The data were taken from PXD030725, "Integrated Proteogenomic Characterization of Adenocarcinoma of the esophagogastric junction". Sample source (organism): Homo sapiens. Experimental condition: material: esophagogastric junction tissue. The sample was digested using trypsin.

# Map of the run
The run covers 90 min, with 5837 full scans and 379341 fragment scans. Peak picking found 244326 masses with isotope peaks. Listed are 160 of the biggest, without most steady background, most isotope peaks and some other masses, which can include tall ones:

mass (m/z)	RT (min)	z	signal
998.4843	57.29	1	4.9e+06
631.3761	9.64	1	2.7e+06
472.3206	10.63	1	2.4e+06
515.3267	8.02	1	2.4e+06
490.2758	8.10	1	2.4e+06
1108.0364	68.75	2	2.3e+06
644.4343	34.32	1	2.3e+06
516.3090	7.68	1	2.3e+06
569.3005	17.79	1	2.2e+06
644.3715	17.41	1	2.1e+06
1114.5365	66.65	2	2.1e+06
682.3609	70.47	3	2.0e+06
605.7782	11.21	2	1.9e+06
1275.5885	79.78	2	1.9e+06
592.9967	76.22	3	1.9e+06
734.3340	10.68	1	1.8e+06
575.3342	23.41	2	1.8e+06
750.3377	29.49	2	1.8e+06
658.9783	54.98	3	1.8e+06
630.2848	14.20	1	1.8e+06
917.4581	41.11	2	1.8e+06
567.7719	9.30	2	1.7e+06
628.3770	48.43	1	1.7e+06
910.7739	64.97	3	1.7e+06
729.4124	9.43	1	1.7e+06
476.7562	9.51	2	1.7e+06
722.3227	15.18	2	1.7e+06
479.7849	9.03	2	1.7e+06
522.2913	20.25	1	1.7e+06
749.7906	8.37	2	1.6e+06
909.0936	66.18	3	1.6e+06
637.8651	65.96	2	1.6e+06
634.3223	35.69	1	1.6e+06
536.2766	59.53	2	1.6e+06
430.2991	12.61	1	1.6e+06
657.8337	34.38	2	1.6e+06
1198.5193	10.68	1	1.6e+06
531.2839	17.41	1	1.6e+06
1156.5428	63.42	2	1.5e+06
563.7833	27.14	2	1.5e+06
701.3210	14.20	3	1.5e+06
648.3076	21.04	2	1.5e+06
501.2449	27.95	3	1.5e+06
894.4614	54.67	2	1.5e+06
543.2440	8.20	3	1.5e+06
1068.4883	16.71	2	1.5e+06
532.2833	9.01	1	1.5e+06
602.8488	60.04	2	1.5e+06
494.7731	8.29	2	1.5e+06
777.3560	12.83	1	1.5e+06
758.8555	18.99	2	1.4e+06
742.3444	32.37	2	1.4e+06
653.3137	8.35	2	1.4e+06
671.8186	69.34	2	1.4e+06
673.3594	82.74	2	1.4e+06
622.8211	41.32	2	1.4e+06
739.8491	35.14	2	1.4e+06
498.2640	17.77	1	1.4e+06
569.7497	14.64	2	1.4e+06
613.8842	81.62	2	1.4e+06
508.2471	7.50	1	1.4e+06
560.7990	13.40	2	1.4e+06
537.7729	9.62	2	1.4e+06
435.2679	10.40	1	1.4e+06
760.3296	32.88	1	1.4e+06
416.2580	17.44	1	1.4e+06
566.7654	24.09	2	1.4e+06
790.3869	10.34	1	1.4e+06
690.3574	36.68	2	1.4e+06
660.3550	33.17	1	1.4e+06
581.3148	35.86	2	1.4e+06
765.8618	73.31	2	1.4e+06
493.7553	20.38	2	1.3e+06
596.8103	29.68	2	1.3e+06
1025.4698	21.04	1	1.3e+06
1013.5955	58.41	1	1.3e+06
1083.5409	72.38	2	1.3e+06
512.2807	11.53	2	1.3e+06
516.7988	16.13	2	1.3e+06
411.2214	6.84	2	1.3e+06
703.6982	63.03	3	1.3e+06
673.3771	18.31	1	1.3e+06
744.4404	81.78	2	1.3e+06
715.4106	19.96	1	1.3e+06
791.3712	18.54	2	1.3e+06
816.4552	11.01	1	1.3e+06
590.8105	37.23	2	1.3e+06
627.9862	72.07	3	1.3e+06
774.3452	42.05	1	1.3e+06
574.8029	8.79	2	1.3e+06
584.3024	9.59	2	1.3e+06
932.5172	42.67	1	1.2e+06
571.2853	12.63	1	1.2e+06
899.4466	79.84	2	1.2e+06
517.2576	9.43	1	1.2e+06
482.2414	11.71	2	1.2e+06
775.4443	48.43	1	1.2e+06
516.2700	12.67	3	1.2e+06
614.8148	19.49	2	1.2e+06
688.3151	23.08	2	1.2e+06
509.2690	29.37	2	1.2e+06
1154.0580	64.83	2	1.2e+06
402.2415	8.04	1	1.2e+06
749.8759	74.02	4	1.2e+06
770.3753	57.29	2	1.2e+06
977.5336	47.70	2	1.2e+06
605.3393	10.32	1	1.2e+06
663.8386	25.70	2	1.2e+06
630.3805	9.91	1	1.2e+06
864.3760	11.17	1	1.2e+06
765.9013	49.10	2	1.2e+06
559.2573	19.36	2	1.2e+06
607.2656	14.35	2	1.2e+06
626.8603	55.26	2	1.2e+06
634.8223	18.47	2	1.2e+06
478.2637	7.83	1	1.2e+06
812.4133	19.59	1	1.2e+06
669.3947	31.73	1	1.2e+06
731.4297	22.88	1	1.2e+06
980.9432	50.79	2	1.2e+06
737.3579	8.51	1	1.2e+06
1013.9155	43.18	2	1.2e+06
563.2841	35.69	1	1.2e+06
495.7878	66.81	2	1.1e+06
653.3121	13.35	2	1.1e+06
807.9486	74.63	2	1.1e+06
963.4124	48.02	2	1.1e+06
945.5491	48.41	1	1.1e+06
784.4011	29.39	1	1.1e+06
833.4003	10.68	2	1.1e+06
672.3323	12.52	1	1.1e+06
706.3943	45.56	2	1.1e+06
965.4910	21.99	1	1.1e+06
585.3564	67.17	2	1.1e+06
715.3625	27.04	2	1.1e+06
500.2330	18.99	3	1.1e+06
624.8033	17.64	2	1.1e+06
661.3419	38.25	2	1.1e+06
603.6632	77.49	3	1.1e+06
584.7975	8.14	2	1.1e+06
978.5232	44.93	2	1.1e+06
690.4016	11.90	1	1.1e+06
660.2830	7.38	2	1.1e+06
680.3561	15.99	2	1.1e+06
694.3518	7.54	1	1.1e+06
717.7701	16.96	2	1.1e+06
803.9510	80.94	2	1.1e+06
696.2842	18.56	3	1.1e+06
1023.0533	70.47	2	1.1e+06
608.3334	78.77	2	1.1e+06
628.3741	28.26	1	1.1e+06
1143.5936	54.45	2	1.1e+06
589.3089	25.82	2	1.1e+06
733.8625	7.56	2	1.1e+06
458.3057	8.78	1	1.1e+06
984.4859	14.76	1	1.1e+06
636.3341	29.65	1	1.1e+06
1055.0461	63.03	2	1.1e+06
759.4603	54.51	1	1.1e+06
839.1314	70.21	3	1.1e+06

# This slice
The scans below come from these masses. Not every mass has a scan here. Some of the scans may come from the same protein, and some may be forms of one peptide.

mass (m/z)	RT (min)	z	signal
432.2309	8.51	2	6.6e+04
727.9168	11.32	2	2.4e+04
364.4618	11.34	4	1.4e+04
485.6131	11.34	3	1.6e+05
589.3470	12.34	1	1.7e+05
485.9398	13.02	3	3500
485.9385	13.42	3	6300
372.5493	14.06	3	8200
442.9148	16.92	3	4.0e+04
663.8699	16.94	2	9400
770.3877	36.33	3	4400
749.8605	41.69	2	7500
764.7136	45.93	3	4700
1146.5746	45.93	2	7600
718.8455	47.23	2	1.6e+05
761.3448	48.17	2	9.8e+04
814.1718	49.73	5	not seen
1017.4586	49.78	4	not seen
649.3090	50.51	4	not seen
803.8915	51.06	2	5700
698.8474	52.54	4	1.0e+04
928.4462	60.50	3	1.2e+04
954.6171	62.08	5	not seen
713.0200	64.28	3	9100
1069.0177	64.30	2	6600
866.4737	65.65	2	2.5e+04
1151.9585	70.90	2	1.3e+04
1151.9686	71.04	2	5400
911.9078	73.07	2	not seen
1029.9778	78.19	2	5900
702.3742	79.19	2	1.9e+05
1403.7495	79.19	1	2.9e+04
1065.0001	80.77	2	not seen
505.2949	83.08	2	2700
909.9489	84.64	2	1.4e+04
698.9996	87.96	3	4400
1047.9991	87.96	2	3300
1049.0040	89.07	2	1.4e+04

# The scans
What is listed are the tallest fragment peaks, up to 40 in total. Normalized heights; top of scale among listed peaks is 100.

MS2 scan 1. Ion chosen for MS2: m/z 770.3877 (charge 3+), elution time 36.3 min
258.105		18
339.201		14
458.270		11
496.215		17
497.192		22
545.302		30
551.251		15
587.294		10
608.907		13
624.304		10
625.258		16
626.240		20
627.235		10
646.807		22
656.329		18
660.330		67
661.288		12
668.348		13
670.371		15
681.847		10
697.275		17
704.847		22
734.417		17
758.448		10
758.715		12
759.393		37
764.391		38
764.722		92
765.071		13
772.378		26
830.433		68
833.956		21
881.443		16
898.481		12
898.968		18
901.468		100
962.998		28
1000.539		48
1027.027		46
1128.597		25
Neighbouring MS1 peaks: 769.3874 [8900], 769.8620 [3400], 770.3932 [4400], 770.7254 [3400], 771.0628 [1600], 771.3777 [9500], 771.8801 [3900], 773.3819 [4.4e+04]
Peptide call: QQQEEAEKPLQVAAVDSSVPR
Reliability: 99%
From: Myeloid differentiation primary response protein MyD88 (MYD88, Q99836)
Peak labels: int. QE 258.105, int. PLQ 339.201, y4+ 458.270, b4-H2O+ 496.215, b4-NH3+ 497.192, y5+ 545.302, b5-H2O+ 625.258, b5-NH3+ 626.240, b11-NH3++ 646.807, y6+ 660.330, b6-NH3+ 697.275, b12++ 704.847, y7+ 759.393, precursor-H2O+++ 764.391, precursor-NH3+++ 764.722, y8+ 830.433, y16++ 833.956, y17++ 898.481, y9+ 901.468, y18++ 962.998, y10+ 1000.539, y19++ 1027.027, y11+ 1128.597

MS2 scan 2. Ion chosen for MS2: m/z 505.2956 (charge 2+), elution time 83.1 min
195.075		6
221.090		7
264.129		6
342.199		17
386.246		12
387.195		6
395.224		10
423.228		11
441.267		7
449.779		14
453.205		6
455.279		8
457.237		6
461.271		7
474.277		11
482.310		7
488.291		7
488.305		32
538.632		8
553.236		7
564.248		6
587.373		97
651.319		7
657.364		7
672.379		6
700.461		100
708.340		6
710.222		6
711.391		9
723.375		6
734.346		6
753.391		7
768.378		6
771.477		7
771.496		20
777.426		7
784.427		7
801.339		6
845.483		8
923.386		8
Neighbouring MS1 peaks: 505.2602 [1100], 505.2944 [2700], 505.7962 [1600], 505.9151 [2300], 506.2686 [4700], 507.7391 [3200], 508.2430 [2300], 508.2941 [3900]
Peptide call: no reliable match

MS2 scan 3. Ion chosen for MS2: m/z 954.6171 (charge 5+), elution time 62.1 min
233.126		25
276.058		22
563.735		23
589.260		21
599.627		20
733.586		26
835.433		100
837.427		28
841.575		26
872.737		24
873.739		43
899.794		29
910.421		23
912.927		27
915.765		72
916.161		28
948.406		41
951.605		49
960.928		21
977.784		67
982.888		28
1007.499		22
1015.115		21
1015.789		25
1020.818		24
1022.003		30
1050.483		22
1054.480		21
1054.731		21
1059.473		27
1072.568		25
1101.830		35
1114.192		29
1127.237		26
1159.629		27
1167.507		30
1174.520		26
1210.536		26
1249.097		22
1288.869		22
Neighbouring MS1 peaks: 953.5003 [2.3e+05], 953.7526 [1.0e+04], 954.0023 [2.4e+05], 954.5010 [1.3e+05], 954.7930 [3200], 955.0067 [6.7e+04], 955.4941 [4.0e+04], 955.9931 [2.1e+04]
Peptide call: YTC[+57.0215]MFTYASQGGTNEQWQMSLGTSEDHQHFTC[+57.0215]TIWRPQGK
Reliability: 60%
From: Myeloid-derived growth factor (MYDGF, Q969H8), if the peptide is right
Peak labels: y22+++ 872.737

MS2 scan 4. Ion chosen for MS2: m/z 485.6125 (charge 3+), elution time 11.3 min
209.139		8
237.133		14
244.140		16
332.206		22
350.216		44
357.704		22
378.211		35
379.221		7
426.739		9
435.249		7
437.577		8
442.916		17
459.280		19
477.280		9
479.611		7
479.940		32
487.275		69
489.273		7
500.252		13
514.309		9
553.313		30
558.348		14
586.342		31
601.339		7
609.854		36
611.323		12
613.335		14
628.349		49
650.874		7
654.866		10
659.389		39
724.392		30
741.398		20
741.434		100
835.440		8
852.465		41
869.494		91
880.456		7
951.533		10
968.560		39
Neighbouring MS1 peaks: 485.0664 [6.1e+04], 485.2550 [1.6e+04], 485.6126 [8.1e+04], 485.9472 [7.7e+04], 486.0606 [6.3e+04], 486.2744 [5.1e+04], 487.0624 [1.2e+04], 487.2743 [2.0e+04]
Peptide call: HVLHVQLNRPNK
Reliability: 99%
From: Delta(3,5)-Delta(2,4)-dienoyl-CoA isomerase, mitochondrial (ECH1, Q13011)
Peak labels: a2+ 209.139, b2+ 237.133, b4++ 244.140, b3-H2O+ 332.206, b3+ 350.216, b6++ 357.704, y7-NH3++ 426.739, y7++ 435.249, a4+ 459.280, precursor-H2O+++ 479.611, precursor-NH3+++ 479.940, b4+ 487.275, y4+ 514.309, y9++ 553.313, a5+ 558.348, b5+ 586.342, y10-NH3++ 601.339, y10++ 609.854, y5-NH3+ 611.323, y5+ 628.349, y11-NH3++ 650.874, b11++ 654.866, y11++ 659.389, y6+ 741.434, y7-NH3+ 852.465, y7+ 869.494, y8-NH3+ 951.533, y8+ 968.560

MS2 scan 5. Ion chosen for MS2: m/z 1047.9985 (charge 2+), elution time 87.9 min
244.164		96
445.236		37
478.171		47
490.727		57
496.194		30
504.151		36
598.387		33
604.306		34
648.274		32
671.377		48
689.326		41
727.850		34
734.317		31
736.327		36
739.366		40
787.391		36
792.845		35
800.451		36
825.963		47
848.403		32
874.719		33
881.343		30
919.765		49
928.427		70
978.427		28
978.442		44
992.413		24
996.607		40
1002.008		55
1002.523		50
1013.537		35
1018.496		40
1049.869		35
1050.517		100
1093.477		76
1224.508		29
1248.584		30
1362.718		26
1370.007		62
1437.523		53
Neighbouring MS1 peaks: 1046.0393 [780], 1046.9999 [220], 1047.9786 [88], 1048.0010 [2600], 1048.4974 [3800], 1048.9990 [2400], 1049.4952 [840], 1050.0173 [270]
Peptide call: M[+15.9949]FT[-18.0106]AGIDLMDMASDILQPK
Reliability: 20%
Next best: M[+15.9949]FTAGID[-18.0106]LMDMASDILQPK [15%]
These differ only in where the modification sits.
From: Delta(3,5)-Delta(2,4)-dienoyl-CoA isomerase, mitochondrial (ECH1, Q13011), if the peptide is right
Peak labels for the first candidate: y2+ 244.164, y5+ 598.387, b7+ 734.317, y7+ 800.451, b9+ 978.442, y9+ 1002.523, b10+ 1093.477, b11+ 1224.508, y11+ 1248.584

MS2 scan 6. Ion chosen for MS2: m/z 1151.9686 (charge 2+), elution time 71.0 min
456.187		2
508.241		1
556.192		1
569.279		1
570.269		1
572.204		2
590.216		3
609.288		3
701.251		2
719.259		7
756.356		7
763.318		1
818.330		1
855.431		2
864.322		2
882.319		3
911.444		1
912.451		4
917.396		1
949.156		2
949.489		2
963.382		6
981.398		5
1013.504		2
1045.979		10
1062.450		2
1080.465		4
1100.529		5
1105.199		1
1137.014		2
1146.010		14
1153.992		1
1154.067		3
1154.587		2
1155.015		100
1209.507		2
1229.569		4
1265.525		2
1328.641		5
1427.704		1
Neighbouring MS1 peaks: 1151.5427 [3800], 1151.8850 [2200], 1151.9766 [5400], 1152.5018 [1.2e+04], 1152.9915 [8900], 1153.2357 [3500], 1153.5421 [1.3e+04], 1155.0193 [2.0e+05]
Peptide call: YTC[+57.0215]MFTYASQGGTNEQWQM
Reliability: 60%
From: Myeloid-derived growth factor (MYDGF, Q969H8), if the peptide is right
Peak labels: b4+ 556.192, y6-NH3+ 818.330, y11+ 1265.525

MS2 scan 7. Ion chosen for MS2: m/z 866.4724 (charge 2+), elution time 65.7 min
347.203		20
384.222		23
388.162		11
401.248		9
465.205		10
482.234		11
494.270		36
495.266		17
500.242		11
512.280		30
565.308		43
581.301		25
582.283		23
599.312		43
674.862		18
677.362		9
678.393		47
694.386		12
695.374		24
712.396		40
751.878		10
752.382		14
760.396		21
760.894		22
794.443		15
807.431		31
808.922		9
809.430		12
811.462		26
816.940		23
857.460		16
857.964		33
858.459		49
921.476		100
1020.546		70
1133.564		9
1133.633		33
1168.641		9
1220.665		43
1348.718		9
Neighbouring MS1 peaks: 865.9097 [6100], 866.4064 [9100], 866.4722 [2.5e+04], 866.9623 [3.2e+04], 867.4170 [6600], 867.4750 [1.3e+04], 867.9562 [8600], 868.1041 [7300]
Peptide call: VIGNQSLVNELAFTAR
Reliability: 99%
From: Delta(3,5)-Delta(2,4)-dienoyl-CoA isomerase, mitochondrial (ECH1, Q13011)
Peak labels: y3+ 347.203, b4+ 384.222, y4+ 494.270, b5+ 512.280, y5+ 565.308, b6-H2O+ 581.301, b6-NH3+ 582.283, b6+ 599.312, y12++ 674.862, y6+ 678.393, b7-H2O+ 694.386, b7-NH3+ 695.374, b7+ 712.396, y14-NH3++ 751.878, y14-NH3++ 13C 752.382, y14++ 760.396, y14++ 13C 760.894, b8-NH3+ 794.443, y7+ 807.431, b8+ 811.462, y15++ 816.940, precursor-H2O++ 857.460, precursor-NH3++ 857.964, precursor-NH3++ 13C 858.459, y8+ 921.476, y9+ 1020.546, y10+ 1133.633, y11+ 1220.665, y12+ 1348.718

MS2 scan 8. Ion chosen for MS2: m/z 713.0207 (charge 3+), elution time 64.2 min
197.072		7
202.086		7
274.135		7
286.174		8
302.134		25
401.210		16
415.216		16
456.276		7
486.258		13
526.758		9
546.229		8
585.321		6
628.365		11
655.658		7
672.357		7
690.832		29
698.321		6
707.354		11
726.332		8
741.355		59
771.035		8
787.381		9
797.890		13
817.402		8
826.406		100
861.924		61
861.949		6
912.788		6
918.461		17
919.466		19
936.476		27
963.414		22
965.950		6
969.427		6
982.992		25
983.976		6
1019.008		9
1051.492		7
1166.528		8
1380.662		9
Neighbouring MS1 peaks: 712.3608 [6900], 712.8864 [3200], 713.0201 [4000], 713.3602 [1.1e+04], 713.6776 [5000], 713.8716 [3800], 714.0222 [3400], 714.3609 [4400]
Peptide call: TAELAGITTLDDPLGHMPER
Reliability: 99%
From: Myeloid differentiation primary response protein MyD88 (MYD88, Q99836)
Peak labels: a3+ 274.135, b3+ 302.134, y3+ 401.210, b4+ 415.216, b5+ 486.258, y18+++ 655.658, y12++ 690.832, precursor-NH3+++ 707.354, y6+ 726.332, y13++ 741.355, y14++ 797.890, y15-H2O++ 817.402, y15++ 826.406, y16++ 861.924, y17++ 918.461, y8+ 936.476, y18++ 982.992, y9+ 1051.492, y10+ 1166.528, y12+ 1380.662

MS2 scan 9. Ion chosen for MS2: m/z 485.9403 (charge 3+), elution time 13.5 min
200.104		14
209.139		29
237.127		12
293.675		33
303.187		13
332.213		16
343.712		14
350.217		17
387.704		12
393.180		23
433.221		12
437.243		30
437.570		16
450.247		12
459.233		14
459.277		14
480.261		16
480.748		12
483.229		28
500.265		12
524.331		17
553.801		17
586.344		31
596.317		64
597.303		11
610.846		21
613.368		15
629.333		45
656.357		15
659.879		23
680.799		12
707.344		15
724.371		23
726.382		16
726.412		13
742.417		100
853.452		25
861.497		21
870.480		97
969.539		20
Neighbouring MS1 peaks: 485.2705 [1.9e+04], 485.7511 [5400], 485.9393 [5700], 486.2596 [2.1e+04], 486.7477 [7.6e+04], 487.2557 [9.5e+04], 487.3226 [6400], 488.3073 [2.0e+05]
Against scan 4, this peptide measures about 0.98 Da heavier. Recurring here: that scan's b3+ and b5+. Moved by the same mass, divided by the ion's charge: scan 4's y5+ to 629.333, y6+ to 742.417, y7+ to 870.480, y8+ to 969.539, y9++ to 553.801.
Peptide call: HVLHVQLNRPN[+0.9840]K
Reliability: 50%
Next best: HVLHVQLN[+0.9840]RPNK [35%]
These differ only in where the modification sits.
From: Delta(3,5)-Delta(2,4)-dienoyl-CoA isomerase, mitochondrial (ECH1, Q13011)
Peak labels for the first candidate: a2+ 209.139, b5++ 293.675, b3+ 350.217, int. NRPN[+0.9840] 483.229, y9++ 553.801, b5+ 586.344, y5+ 629.333, y11++ 659.879, y6+ 742.417, y7-NH3+ 853.452, y7+ 870.480, y8+ 969.539

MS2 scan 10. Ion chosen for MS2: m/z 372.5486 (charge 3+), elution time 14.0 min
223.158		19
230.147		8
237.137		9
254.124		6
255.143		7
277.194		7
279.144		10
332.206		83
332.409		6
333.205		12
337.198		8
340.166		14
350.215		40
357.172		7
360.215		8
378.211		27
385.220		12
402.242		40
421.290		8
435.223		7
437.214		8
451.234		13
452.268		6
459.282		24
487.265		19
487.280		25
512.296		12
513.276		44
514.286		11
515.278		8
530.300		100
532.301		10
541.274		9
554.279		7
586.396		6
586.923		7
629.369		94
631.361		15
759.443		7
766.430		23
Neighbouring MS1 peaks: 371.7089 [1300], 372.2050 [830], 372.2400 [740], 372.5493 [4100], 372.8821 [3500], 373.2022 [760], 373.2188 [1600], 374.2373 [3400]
Against scan 4, this peptide measures about 339.19 Da lighter. The peaks in common include scan 4's b2+, b3+ and b4+. Moved by the same mass: scan 4's y6+ to 402.242 (y3+ here), y7+ to 530.300 (y4+ here), y8+ to 629.369 (y5+ here).
Peptide call: HVLHVQLNR
Reliability: 99%
From: Delta(3,5)-Delta(2,4)-dienoyl-CoA isomerase, mitochondrial (ECH1, Q13011)
Peak labels: b2+ 237.137, b3-H2O+ 332.206, b3+ 350.215, y3-NH3+ 385.220, y3+ 402.242, a4+ 459.282, b4+ 487.280, y4-NH3+ 513.276, y4+ 530.300, y5+ 629.369, y6+ 766.430

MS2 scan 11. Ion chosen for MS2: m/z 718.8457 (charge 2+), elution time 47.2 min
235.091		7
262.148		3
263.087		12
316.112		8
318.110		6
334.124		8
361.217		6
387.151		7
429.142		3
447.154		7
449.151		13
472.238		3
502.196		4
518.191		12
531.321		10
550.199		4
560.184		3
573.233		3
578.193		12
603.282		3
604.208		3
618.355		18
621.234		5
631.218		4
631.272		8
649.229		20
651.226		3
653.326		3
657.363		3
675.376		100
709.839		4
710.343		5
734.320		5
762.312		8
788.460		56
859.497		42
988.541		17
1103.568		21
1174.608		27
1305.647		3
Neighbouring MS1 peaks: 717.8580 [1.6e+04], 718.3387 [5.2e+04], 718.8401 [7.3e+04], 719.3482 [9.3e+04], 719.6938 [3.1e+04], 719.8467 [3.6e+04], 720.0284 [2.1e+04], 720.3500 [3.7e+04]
Peptide call: MMADEALGSGLVSR
Reliability: 99%
From: Delta(3,5)-Delta(2,4)-dienoyl-CoA isomerase, mitochondrial (ECH1, Q13011)
Peak labels: a2+ 235.091, y2+ 262.148, b2+ 263.087, b3-H2O+ 316.112, int. MAD 318.110, b3+ 334.124, y3+ 361.217, int. ADEA 387.151, int. MADE 447.154, b4+ 449.151, y5+ 531.321, a5+ 550.199, b5-H2O+ 560.184, b5+ 578.193, y6+ 618.355, a6+ 621.234, b6-H2O+ 631.218, b6+ 649.229, y13++ 653.326, y7-H2O+ 657.363, y7+ 675.376, precursor-H2O++ 709.839, precursor-H2O++ 13C 710.343, a7+ 734.320, b7+ 762.312, y8+ 788.460, y9+ 859.497, y10+ 988.541, y11+ 1103.568, y12+ 1174.608, y13+ 1305.647

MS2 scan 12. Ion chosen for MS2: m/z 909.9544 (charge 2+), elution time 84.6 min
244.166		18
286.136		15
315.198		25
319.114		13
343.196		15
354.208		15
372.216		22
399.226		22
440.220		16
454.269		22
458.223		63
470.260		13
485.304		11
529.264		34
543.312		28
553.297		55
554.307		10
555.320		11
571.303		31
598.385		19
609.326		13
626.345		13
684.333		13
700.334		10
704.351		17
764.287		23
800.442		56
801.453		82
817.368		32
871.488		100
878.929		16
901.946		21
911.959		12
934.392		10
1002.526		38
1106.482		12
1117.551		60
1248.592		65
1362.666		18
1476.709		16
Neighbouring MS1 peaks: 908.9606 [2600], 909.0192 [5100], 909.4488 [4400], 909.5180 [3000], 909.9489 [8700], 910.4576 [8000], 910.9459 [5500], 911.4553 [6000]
Peptide call: TAGIDLMDMASDILQPK
Reliability: 99%
From: Delta(3,5)-Delta(2,4)-dienoyl-CoA isomerase, mitochondrial (ECH1, Q13011)
Peak labels: y2+ 244.166, int. GID 286.136, b4+ 343.196, int. GIDL 399.226, b5-H2O+ 440.220, b5+ 458.223, int. DILQ 470.260, y4+ 485.304, a6+ 543.312, b6-H2O+ 553.297, b6+ 571.303, y5+ 598.385, b7-H2O+ 684.333, y7+ 800.442, b8+ 817.368, y8+ 871.488, y9+ 1002.526, b11+ 1106.482, y10+ 1117.551, y11+ 1248.592, y13+ 1476.709

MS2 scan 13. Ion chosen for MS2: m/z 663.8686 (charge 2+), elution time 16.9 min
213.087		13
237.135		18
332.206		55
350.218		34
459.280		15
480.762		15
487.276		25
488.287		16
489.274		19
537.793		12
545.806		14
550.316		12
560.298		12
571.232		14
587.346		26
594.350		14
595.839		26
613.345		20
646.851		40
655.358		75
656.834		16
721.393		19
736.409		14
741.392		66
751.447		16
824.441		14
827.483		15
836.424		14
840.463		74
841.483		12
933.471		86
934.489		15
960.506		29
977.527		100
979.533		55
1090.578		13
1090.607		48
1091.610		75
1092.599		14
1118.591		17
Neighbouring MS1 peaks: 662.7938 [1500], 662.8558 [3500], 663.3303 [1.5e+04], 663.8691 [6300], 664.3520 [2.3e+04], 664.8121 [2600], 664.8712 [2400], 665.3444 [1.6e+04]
Relative to scan 4, this peptide measures about 128.09 Da lighter. Recurring here: scan 4's b2+, b3+ and b4+. Moved by the same mass, divided by the ion's charge: scan 4's y6+ to 613.345 (y5+ here), y7+ to 741.392 (y6+ here), y8+ to 840.463 (y7+ here), y9++ to 489.274 (y8++ here), y10++ to 545.806 (y9++ here).
Peptide call: HVLHVQLNRPN
Reliability: 99%
From: Delta(3,5)-Delta(2,4)-dienoyl-CoA isomerase, mitochondrial (ECH1, Q13011)
Peak labels: y2-NH3+ 213.087, b2+ 237.135, b3-H2O+ 332.206, b3+ 350.218, a4+ 459.280, y8-NH3++ 480.762, b4+ 487.276, y8++ 489.274, y9++ 545.806, y5+ 613.345, precursor-NH3++ 655.358, y6+ 741.392, b7+ 827.483, y7+ 840.463, y8-NH3+ 960.506, y8+ 977.527, y9+ 1090.607

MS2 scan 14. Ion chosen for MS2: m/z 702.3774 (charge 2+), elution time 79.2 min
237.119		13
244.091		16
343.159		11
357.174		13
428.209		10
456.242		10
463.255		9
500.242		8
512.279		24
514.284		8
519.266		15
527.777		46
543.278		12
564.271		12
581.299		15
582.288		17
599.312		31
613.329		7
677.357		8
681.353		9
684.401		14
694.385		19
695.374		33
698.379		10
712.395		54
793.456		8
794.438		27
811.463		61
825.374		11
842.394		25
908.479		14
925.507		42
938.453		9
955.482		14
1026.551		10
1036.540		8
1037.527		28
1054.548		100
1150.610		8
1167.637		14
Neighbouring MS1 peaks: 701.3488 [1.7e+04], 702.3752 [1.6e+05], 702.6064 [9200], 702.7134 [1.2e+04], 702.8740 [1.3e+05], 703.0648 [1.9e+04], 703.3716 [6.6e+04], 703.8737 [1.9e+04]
Against scan 7, the neutral mass is about 328.19 Da lighter. Shared peaks include that scan's b5+, b6+, b7+ and b8+. Moved by the same mass: scan 7's y5+ to 237.119 (y2+ here).
Peptide call: VIGNQSLVNELAF
Reliability: 99%
From: Delta(3,5)-Delta(2,4)-dienoyl-CoA isomerase, mitochondrial (ECH1, Q13011)
Peak labels: y2+ 237.119, int. NE 244.091, int. VNE 343.159, int. NEL 357.174, int. NELA 428.209, int. LVNE 456.242, b5+ 512.279, b6-H2O+ 581.299, b6-NH3+ 582.288, b6+ 599.312, a7+ 684.401, b7-H2O+ 694.385, b7-NH3+ 695.374, b7+ 712.395, b8-H2O+ 793.456, b8-NH3+ 794.438, b8+ 811.463, b9-NH3+ 908.479, b9+ 925.507, a10+ 1026.551, b10-H2O+ 1036.540, b10-NH3+ 1037.527, b10+ 1054.548, b11-NH3+ 1150.610, b11+ 1167.637

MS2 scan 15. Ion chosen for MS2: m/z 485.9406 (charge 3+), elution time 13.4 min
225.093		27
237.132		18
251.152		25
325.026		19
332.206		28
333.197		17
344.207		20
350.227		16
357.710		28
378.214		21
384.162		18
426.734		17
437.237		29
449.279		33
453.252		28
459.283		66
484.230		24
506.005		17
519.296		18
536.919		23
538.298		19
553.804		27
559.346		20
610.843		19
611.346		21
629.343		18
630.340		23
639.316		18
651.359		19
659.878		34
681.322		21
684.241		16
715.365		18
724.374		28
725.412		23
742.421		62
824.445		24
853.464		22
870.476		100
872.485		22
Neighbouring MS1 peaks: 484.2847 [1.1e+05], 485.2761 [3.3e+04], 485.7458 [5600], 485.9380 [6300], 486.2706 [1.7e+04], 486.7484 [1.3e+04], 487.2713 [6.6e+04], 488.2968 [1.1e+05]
Peptide call: HVLHVQLNRPN[+0.9840]K
Reliability: 40%
Next best: HVLHVQLN[+0.9840]RPNK [30%]
These differ only in where the modification sits.
From: Delta(3,5)-Delta(2,4)-dienoyl-CoA isomerase, mitochondrial (ECH1, Q13011), if the peptide is right
Peak labels for the first candidate: b2+ 237.132, b3-H2O+ 332.206, b6++ 357.710, y9++ 553.804, y5+ 629.343, y11-NH3++ 651.359, y11++ 659.878, y6+ 742.421, y7-NH3+ 853.464, y7+ 870.476

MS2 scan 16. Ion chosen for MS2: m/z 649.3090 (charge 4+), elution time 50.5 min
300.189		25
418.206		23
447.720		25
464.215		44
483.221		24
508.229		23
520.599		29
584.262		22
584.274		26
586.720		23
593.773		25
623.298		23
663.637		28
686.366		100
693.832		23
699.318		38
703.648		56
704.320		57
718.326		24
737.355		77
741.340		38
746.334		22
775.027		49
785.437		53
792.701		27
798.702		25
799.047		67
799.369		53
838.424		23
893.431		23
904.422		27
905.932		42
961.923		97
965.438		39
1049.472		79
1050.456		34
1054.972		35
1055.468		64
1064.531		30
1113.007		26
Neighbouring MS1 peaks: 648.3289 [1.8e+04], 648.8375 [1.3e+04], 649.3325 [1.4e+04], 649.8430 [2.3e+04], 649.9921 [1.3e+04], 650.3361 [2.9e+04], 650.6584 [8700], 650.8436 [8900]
Peptide call: TVATLWDGHAAVWHGYEVHGMEK
Reliability: 90%
From: DGAT1/2-independent enzyme synthesizing storage lipids (TMEM68, Q96MH6)
Peak labels: y4+ 464.215, y15+++ 584.274, y10++ 593.773, y18+++ 703.648, y19+++ 741.340, y20+++ 775.027, y21+++ 798.702, y16++ 904.422, y17++ 961.923, y9+ 1049.472, y18++ 1054.972, y18++ 13C 1055.468

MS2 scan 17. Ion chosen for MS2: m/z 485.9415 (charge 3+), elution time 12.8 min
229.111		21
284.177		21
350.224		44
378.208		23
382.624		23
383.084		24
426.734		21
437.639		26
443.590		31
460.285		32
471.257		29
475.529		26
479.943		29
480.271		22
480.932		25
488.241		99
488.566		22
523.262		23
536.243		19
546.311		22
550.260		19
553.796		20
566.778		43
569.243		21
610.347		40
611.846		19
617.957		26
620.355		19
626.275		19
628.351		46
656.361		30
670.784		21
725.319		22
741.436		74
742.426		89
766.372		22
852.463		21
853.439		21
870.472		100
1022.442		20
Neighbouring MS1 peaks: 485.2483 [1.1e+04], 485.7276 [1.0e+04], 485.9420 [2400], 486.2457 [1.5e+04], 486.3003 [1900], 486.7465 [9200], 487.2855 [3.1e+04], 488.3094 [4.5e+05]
Relative to scan 4, the neutral mass is about 0.99 Da heavier. Recurring here: that scan's b3+, y5+ and y6+. Shifted by that mass, divided by the ion's charge: scan 4's y7+ to 870.472, y9++ to 553.796, y10++ to 610.347.
Peptide call: HVLHVQ[+0.9840]LNRPNK
Reliability: 55%
From: Delta(3,5)-Delta(2,4)-dienoyl-CoA isomerase, mitochondrial (ECH1, Q13011), if the peptide is right
Peak labels: b3+ 350.224, precursor-H2O+++ 479.943, precursor-NH3+++ 480.271, y9++ 553.796, y10++ 610.347, y5+ 628.351, y6+ 741.436, y7-NH3+ 853.439, y7+ 870.472

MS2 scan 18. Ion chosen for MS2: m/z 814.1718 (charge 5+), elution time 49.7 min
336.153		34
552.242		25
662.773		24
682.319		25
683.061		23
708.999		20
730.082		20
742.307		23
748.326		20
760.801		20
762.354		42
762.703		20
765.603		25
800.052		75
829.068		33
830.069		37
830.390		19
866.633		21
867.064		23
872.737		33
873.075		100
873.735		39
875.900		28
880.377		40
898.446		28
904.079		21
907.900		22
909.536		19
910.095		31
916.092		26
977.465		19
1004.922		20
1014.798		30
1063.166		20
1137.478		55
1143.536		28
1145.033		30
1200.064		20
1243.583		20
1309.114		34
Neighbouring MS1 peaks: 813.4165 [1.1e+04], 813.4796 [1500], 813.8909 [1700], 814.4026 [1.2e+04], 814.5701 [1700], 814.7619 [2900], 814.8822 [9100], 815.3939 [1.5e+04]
Peptide call: TYASQGGTNEQWQMSLGTSEDHQHFTC[+57.0215]TIWRPQGK
Reliability: 60%
From: Myeloid-derived growth factor (MYDGF, Q969H8), if the peptide is right
Peak labels: b3+ 336.153, b8-H2O+ 748.326, y19+++ 762.354, y20+++ 800.052, y21+++ 829.068, y22+++ 872.737, y22+++ 13C 873.075, b9+ 880.377, y14++ 898.446, y24+++ 977.465, y26+++ 1063.166, b11+ 1137.478

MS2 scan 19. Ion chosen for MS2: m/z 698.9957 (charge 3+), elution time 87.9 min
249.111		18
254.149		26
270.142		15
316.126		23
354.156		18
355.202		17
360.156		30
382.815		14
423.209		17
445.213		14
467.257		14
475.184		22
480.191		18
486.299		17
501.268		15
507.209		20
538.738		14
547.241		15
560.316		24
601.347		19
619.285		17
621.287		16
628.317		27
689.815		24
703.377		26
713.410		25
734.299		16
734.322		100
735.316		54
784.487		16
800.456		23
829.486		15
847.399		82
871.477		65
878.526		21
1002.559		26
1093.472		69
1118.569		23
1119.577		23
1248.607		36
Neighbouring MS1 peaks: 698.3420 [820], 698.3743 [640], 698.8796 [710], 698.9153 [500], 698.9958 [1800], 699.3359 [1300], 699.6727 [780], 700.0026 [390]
Peptide call: M[+15.9949]FT[-18.0106]AGIDLMDMASDILQPK
Reliability: 25%
Next best: M[+15.9949]FTAGID[-18.0106]LMDMASDILQPK [10%]
These differ only in where the modification sits.
From: Delta(3,5)-Delta(2,4)-dienoyl-CoA isomerase, mitochondrial (ECH1, Q13011), if the peptide is right
Peak labels for the first candidate: y3-NH3+ 355.202, int. DLM 360.156, int. DLMD 475.184, b6+ 619.285, y6+ 713.410, b7+ 734.322, y7+ 800.456, b8+ 847.399, y8+ 871.477, b10+ 1093.472, y11+ 1248.607

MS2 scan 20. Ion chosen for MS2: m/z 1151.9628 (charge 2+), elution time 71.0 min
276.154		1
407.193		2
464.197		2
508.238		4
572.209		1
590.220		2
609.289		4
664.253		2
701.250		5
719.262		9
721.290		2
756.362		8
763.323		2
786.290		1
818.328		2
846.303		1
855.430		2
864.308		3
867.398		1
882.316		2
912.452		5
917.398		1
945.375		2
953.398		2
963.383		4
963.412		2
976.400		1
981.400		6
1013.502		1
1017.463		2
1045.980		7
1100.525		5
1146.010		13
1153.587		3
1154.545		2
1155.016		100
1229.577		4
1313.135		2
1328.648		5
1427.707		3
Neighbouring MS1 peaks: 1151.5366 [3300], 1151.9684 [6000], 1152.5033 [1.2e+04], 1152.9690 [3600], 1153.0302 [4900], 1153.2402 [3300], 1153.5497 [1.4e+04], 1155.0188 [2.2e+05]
Peptide call: YTC[+57.0215]MFTYASQGGTNEQWQM
Reliability: 60%
From: Myeloid-derived growth factor (MYDGF, Q969H8), if the peptide is right
Peak labels: y3+ 464.197, y5+ 721.290, b6-H2O+ 786.290, y6-NH3+ 818.328, y8-NH3+ 976.400

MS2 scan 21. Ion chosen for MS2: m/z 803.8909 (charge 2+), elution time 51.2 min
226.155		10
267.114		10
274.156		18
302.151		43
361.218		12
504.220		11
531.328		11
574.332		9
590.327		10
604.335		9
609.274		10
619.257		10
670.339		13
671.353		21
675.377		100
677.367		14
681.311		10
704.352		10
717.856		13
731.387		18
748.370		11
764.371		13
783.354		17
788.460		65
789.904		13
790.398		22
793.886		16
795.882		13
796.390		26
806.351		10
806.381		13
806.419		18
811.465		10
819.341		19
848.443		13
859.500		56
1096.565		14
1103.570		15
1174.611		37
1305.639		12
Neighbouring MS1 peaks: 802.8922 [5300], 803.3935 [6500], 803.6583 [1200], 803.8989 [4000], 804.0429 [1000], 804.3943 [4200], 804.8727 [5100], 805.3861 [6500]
Relative to scan 11, the neutral mass is about 170.09 Da heavier. Recurring here: scan 11's y3+, y5+, y7+, y8+, y9+, y11+, y12+ and y13+. Moved by the same mass: that scan's b4+ to 619.257 (b5+ here).
Peptide call: [+26.0157]-KM[+15.9949]MADEALGSGLVSR
Reliability: 50%
From: Delta(3,5)-Delta(2,4)-dienoyl-CoA isomerase, mitochondrial (ECH1, Q13011), if the peptide is right
Peak labels: a2+ 274.156, b2+ 302.151, y3+ 361.218, y5+ 531.328, b5+ 619.257, y7+ 675.377, y8+ 788.460, b7+ 819.341, y9+ 859.500, y11+ 1103.570, y12+ 1174.611, y13+ 1305.639

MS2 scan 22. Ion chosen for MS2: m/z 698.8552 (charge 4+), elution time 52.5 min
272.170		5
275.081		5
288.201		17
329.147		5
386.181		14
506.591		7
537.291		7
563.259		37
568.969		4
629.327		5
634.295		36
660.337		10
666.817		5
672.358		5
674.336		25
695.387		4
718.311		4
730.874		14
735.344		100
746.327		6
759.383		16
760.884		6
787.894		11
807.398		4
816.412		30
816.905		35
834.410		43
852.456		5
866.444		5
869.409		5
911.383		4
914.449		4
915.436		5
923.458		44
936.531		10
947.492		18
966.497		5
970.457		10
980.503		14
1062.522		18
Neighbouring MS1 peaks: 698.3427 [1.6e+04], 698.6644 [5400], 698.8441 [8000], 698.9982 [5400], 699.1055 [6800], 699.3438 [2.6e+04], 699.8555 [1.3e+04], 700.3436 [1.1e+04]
Peptide call: C[+57.0215]PKPVIAAVHGGC[+57.0215]IGGGVDLVTAC[+57.0215]DIR
Reliability: 99%
From: Delta(3,5)-Delta(2,4)-dienoyl-CoA isomerase, mitochondrial (ECH1, Q13011)
Peak labels: int. GGC[+57.0215] 275.081, y2+ 288.201, b3+ 386.181, b15+++ 506.591, b10++ 537.291, y4+ 563.259, y5+ 634.295, b13++ 674.336, b6+ 695.387, y6-NH3+ 718.311, b14++ 730.874, y6+ 735.344, b15++ 759.383, b16++ 787.894, b17-H2O++ 807.398, b17++ 816.412, y7+ 834.410, b19-H2O++ 914.449, b19++ 923.458, b9+ 936.531, y8+ 947.492, y9+ 1062.522

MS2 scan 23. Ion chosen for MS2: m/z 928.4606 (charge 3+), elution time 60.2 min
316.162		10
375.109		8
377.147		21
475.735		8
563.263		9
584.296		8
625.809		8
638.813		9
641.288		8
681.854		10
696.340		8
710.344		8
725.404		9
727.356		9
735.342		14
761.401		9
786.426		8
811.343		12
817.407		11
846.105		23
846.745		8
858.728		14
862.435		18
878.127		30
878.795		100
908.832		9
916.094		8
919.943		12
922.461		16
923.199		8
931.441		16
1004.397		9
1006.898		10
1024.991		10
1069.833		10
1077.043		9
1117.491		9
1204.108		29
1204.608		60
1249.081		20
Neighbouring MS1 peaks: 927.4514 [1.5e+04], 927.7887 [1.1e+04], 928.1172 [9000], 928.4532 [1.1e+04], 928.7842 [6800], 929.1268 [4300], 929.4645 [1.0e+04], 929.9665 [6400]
Peptide call: C[+47.9847]PKPVIAAVHGGC[+57.0215]IGGGVDLVTAC[+57.0215]DIR
Reliability: 40%
From: Delta(3,5)-Delta(2,4)-dienoyl-CoA isomerase, mitochondrial (ECH1, Q13011), if the peptide is right
Peak labels: b3+ 377.147, y4+ 563.263, y6+ 735.342, y26+++ 878.127, y18-H2O++ 919.943, precursor-H2O+++ 922.461, y24++ 1204.108, y24++ 13C 1204.608

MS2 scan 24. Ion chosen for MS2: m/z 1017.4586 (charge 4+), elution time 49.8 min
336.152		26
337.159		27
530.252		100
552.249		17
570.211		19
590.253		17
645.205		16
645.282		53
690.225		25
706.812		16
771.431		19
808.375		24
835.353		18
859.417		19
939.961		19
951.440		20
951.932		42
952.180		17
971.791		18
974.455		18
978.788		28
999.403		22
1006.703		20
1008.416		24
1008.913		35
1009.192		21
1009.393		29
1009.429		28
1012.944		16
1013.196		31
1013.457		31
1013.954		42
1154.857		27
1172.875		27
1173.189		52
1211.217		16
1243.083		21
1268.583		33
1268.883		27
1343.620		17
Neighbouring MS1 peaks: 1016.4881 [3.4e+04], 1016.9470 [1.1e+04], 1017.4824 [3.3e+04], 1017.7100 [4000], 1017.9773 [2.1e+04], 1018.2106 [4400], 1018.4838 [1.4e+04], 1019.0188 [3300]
Peptide call: TYASQGGTNEQWQMSLGTSEDHQHFTC[+57.0215]TIWRPQGK
Reliability: 60%
From: Myeloid-derived growth factor (MYDGF, Q969H8), if the peptide is right
Peak labels: b6-H2O+ 590.253, y6+ 771.431, y33++++ 951.440, b10+ 1009.429, y30+++ 1172.875, y21++ 1243.083

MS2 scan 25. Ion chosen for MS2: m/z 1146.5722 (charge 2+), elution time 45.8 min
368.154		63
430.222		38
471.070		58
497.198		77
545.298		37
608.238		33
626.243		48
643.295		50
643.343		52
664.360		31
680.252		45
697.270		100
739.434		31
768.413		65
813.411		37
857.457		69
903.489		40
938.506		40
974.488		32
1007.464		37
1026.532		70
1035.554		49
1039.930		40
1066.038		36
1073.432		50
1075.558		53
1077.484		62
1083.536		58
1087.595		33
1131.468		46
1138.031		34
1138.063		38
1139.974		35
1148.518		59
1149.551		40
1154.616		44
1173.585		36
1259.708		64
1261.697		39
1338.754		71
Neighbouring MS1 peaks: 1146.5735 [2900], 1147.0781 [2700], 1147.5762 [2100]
Peptide call: [-17.0265]-QQQEEAEKPLQVAAVDSSVPR
Reliability: 90%
From: Myeloid differentiation primary response protein MyD88 (MYD88, Q99836)
Peak labels: b3+ 368.154, b4+ 497.198, y5+ 545.298, b5-H2O+ 608.238, b5+ 626.243, y6-NH3+ 643.295, b6-NH3+ 680.252, b6+ 697.270, y8-NH3+ 813.411, precursor-NH3++ 1138.063, y13+ 1338.754

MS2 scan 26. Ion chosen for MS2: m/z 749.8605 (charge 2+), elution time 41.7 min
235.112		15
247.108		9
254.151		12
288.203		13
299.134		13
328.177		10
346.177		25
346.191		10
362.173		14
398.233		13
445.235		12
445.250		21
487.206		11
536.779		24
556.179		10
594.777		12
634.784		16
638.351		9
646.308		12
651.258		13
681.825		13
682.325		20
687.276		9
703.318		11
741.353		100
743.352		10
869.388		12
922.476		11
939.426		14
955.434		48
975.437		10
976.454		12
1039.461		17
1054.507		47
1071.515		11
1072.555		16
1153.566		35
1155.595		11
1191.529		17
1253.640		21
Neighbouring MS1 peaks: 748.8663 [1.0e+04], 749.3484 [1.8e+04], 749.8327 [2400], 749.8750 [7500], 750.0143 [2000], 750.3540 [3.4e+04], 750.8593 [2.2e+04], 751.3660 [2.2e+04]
Peptide call: M[+15.9949]VVVVSDDYLQSK
Reliability: 90%
From: Myeloid differentiation primary response protein MyD88 (MYD88, Q99836)
Peak labels: b2+ 247.108, b3+ 346.177, b4+ 445.250, y5+ 638.351, precursor-NH3++ 741.353, y8+ 955.434, y9+ 1054.507, y10+ 1153.566

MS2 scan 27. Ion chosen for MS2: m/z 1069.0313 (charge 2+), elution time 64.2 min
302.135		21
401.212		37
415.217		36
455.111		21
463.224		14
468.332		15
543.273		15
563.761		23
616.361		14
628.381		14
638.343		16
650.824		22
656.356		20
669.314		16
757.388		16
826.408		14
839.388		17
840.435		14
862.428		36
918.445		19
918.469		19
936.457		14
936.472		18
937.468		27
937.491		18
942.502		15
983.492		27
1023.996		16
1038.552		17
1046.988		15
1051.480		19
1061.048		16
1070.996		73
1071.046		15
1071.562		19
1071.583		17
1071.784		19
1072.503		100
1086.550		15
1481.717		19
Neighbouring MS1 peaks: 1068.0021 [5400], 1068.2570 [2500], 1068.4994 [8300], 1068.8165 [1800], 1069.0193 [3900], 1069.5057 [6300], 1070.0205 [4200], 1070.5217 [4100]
The same neutral mass as scan 8, in a different charge state and at about the same time. Shared peaks include that scan's b3+, b4+, y3+, y8+, y9+, y15++ and y17++.
Peptide call: TAELAGITTLDDPLGHMPER
Reliability: 90%
From: Myeloid differentiation primary response protein MyD88 (MYD88, Q99836)
Peak labels: b3+ 302.135, y3+ 401.212, b4+ 415.217, b6+ 543.273, b7-H2O+ 638.343, b7+ 656.356, y5+ 669.314, y15++ 826.408, b9-H2O+ 840.435, y17++ 918.469, y8+ 936.472, y9+ 1051.480, b11+ 1086.550, y13+ 1481.717

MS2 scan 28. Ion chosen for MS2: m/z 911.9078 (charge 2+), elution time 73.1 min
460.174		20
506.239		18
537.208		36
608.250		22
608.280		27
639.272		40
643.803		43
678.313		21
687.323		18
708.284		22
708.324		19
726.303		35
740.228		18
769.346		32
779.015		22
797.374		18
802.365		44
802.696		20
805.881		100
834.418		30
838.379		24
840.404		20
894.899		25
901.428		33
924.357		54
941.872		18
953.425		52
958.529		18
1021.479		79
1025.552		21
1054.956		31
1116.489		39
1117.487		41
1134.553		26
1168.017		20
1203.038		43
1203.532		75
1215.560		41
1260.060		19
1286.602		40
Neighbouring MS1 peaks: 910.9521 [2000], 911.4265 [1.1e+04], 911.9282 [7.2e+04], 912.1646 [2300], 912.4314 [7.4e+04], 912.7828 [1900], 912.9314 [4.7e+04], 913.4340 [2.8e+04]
Peptide call: DHSVAESLNYVASWNM
Reliability: 90%
From: Delta(3,5)-Delta(2,4)-dienoyl-CoA isomerase, mitochondrial (ECH1, Q13011)
Peak labels: y4+ 537.208, y5+ 608.250, b11++ 608.280, b6+ 639.272, b12++ 643.803, b13-H2O++ 678.313, b13++ 687.323, b7-H2O+ 708.284, b7+ 726.303, b9+ 953.425, b10+ 1116.489, b10+ 13C 1117.487, b11+ 1215.560, b12+ 1286.602

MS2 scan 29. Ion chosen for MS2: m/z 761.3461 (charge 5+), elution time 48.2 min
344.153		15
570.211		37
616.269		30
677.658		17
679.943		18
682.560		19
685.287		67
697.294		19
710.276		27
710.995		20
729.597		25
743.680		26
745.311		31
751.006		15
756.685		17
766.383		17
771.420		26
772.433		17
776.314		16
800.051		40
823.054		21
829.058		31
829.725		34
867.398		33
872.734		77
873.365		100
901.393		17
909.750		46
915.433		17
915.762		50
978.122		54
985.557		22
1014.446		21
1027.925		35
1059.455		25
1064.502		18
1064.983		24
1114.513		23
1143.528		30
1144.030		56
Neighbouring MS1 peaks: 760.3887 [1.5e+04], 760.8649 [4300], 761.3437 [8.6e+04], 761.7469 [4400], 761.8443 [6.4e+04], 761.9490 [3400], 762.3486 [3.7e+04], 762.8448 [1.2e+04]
Peptide call: ASQGGTNEQWQMSLGTSEDHQHFTC[+57.0215]TIWRPQGK
Reliability: 90%
From: Myeloid-derived growth factor (MYDGF, Q969H8)
Peak labels: b4+ 344.153, b7+ 616.269, b8+ 745.311, y6+ 771.420, y20+++ 800.051, y21+++ 829.058, y22+++ 872.734, b9+ 873.365, y23+++ 915.433, y23+++ 13C 915.762, y8+ 985.557, b10+ 1059.455, y18++ 1114.513

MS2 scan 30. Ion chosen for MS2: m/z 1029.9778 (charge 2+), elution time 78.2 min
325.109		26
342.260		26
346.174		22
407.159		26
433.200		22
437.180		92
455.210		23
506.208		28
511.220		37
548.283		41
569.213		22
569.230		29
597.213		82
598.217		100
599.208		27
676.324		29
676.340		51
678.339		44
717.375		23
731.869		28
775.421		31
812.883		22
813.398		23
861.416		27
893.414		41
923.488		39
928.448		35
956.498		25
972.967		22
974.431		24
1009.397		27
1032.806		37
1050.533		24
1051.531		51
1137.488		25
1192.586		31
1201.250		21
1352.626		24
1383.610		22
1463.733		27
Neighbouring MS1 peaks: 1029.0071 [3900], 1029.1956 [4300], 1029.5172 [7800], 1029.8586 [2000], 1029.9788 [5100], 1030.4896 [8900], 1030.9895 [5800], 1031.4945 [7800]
Peptide call: IC[+57.0215]YC[+57.0215]PSDIQFVQEMIR
Reliability: 99%
From: Myeloid differentiation primary response protein MyD88 (MYD88, Q99836)
Peak labels: b3+ 437.180, y4+ 548.283, b4+ 597.213, y5+ 676.340, y12++ 731.869, y14++ 893.414, b8+ 1009.397, y8+ 1050.533, b11+ 1383.610

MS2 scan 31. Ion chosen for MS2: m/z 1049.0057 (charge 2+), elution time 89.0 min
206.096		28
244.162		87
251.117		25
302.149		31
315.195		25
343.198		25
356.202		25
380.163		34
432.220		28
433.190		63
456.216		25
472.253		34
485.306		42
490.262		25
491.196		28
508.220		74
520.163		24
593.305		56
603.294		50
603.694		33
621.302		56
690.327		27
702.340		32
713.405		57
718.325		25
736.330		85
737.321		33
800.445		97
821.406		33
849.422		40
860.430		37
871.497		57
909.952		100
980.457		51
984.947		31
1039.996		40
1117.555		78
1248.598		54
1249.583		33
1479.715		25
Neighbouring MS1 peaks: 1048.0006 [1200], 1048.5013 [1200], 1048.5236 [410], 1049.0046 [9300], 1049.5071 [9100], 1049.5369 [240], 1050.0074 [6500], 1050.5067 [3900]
Relative to scan 12, this peptide measures about 278.10 Da heavier. Recurring here: scan 12's y2+, y4+, y7+, y8+, y10+ and y11+. Moved by the same mass: scan 12's b4+ to 621.302 (b6+ here), b5+ to 736.330 (b7+ here), b6+ to 849.422 (b8+ here).
Peptide call: MFTAGIDLMDMASDILQPK
Reliability: 99%
From: Delta(3,5)-Delta(2,4)-dienoyl-CoA isomerase, mitochondrial (ECH1, Q13011)
Peak labels: y2+ 244.162, a2+ 251.117, int. TAGI 343.198, b3+ 380.163, b4-H2O+ 433.190, y4+ 485.306, int. LMDM 491.196, b5+ 508.220, b6-H2O+ 603.294, b6+ 621.302, y6+ 713.405, b7-H2O+ 718.325, b7+ 736.330, y7+ 800.445, b8+ 849.422, y8+ 871.497, y17++ 909.952, b9+ 980.457, precursor-H2O++ 1039.996, y10+ 1117.555, y11+ 1248.598

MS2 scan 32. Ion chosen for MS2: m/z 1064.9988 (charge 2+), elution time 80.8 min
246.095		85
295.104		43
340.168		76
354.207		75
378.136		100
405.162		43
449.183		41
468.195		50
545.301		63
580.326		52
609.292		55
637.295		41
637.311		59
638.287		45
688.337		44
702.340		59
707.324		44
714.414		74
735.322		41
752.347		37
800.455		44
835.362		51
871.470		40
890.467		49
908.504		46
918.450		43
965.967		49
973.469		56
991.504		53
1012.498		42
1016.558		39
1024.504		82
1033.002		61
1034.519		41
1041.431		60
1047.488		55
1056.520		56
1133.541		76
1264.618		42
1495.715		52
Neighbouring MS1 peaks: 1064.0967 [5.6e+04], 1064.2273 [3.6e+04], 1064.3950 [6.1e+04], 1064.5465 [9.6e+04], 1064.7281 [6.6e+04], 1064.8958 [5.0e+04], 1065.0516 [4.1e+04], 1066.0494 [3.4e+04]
Peptide call: M[+15.9949]FTAGIDLMDM[+15.9949]ASDILQPK
Reliability: 40%
Next best: M[+15.9949]FTAGIDLM[+15.9949]DMASDILQPK [10%]; MFTAGIDLM[+15.9949]DM[+15.9949]ASDILQPK [10%]
These differ only in where the modification sits.
From: Delta(3,5)-Delta(2,4)-dienoyl-CoA isomerase, mitochondrial (ECH1, Q13011), if the peptide is right
Peak labels for the first candidate: b4-H2O+ 449.183, b6+ 637.295, y7+ 800.455, y18++ 991.504, precursor-CH4SO++ 1033.002, b10-CH4SO+ 1047.488, y10+ 1133.541

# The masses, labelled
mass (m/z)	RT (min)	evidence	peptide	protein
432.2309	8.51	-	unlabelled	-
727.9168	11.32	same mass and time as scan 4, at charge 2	HVLHVQLNRPNK	ECH1
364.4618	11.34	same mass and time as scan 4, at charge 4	HVLHVQLNRPNK	ECH1
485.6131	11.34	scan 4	HVLHVQLNRPNK	ECH1
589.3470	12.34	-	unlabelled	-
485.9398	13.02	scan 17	HVLHVQ[+0.9840]LNRPNK (uncertain)	ECH1, if the peptide is right
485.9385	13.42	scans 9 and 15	HVLHVQLNRPN[+0.9840]K (site uncertain)	ECH1
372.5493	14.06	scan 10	HVLHVQLNR	ECH1
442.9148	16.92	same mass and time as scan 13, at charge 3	HVLHVQLNRPN	ECH1
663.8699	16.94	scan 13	HVLHVQLNRPN	ECH1
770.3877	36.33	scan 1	QQQEEAEKPLQVAAVDSSVPR	MYD88
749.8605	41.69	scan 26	M[+15.9949]VVVVSDDYLQSK	MYD88
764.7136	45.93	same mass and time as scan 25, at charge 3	[-17.0265]-QQQEEAEKPLQVAAVDSSVPR	MYD88
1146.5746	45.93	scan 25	[-17.0265]-QQQEEAEKPLQVAAVDSSVPR	MYD88
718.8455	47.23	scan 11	MMADEALGSGLVSR	ECH1
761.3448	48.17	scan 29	ASQGGTNEQWQMSLGTSEDHQHFTC[+57.0215]TIWRPQGK	MYDGF
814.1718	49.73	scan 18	TYASQGGTNEQWQMSLGTSEDHQHFTC[+57.0215]TIWRPQGK (uncertain)	MYDGF, if the peptide is right
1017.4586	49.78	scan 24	TYASQGGTNEQWQMSLGTSEDHQHFTC[+57.0215]TIWRPQGK (uncertain)	MYDGF, if the peptide is right
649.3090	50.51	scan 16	TVATLWDGHAAVWHGYEVHGMEK	TMEM68
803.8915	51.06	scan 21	[+26.0157]-KM[+15.9949]MADEALGSGLVSR (uncertain)	ECH1, if the peptide is right
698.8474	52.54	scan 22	C[+57.0215]PKPVIAAVHGGC[+57.0215]IGGGVDLVTAC[+57.0215]DIR	ECH1
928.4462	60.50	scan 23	C[+47.9847]PKPVIAAVHGGC[+57.0215]IGGGVDLVTAC[+57.0215]DIR (only a guess)	ECH1, if the peptide is right
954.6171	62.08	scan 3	YTC[+57.0215]MFTYASQGGTNEQWQMSLGTSEDHQHFTC[+57.0215]TIWRPQGK (uncertain)	MYDGF, if the peptide is right
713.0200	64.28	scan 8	TAELAGITTLDDPLGHMPER	MYD88
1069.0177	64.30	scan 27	TAELAGITTLDDPLGHMPER	MYD88
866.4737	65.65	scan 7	VIGNQSLVNELAFTAR	ECH1
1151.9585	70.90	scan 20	YTC[+57.0215]MFTYASQGGTNEQWQM (uncertain)	MYDGF, if the peptide is right
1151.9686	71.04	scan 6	YTC[+57.0215]MFTYASQGGTNEQWQM (uncertain)	MYDGF, if the peptide is right
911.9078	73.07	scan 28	DHSVAESLNYVASWNM	ECH1
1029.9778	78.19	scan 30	IC[+57.0215]YC[+57.0215]PSDIQFVQEMIR	MYD88
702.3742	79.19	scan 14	VIGNQSLVNELAF	ECH1
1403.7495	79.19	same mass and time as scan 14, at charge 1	VIGNQSLVNELAF	ECH1
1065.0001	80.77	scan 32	M[+15.9949]FTAGIDLMDM[+15.9949]ASDILQPK (only a guess)	ECH1, if the peptide is right
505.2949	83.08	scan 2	unlabelled	-
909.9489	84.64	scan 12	TAGIDLMDMASDILQPK	ECH1
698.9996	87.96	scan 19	M[+15.9949]FT[-18.0106]AGIDLMDMASDILQPK (only a guess)	ECH1, if the peptide is right
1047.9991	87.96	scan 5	M[+15.9949]FT[-18.0106]AGIDLMDMASDILQPK (only a guess)	ECH1, if the peptide is right
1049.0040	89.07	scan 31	MFTAGIDLMDMASDILQPK	ECH1

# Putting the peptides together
- Scans 1, 8, 25, 26, 27 and 30: 4 peptides of Myeloid differentiation primary response protein MyD88 (MYD88, Q99836). These scans cover residues 120-160, 165-180 and 219-231 of its 296 residues.
- Scans 4, 7, 9, 10, 11, 12, 13, 14, 22, 28 and 31: 10 peptides of Delta(3,5)-Delta(2,4)-dienoyl-CoA isomerase, mitochondrial (ECH1, Q13011). These scans cover residues 66-77, 113-131, 159-185, 215-230, 232-245 and 284-299 of its 328 residues. Scans 5, 15, 17, 19, 21, 23 and 32 may belong here too.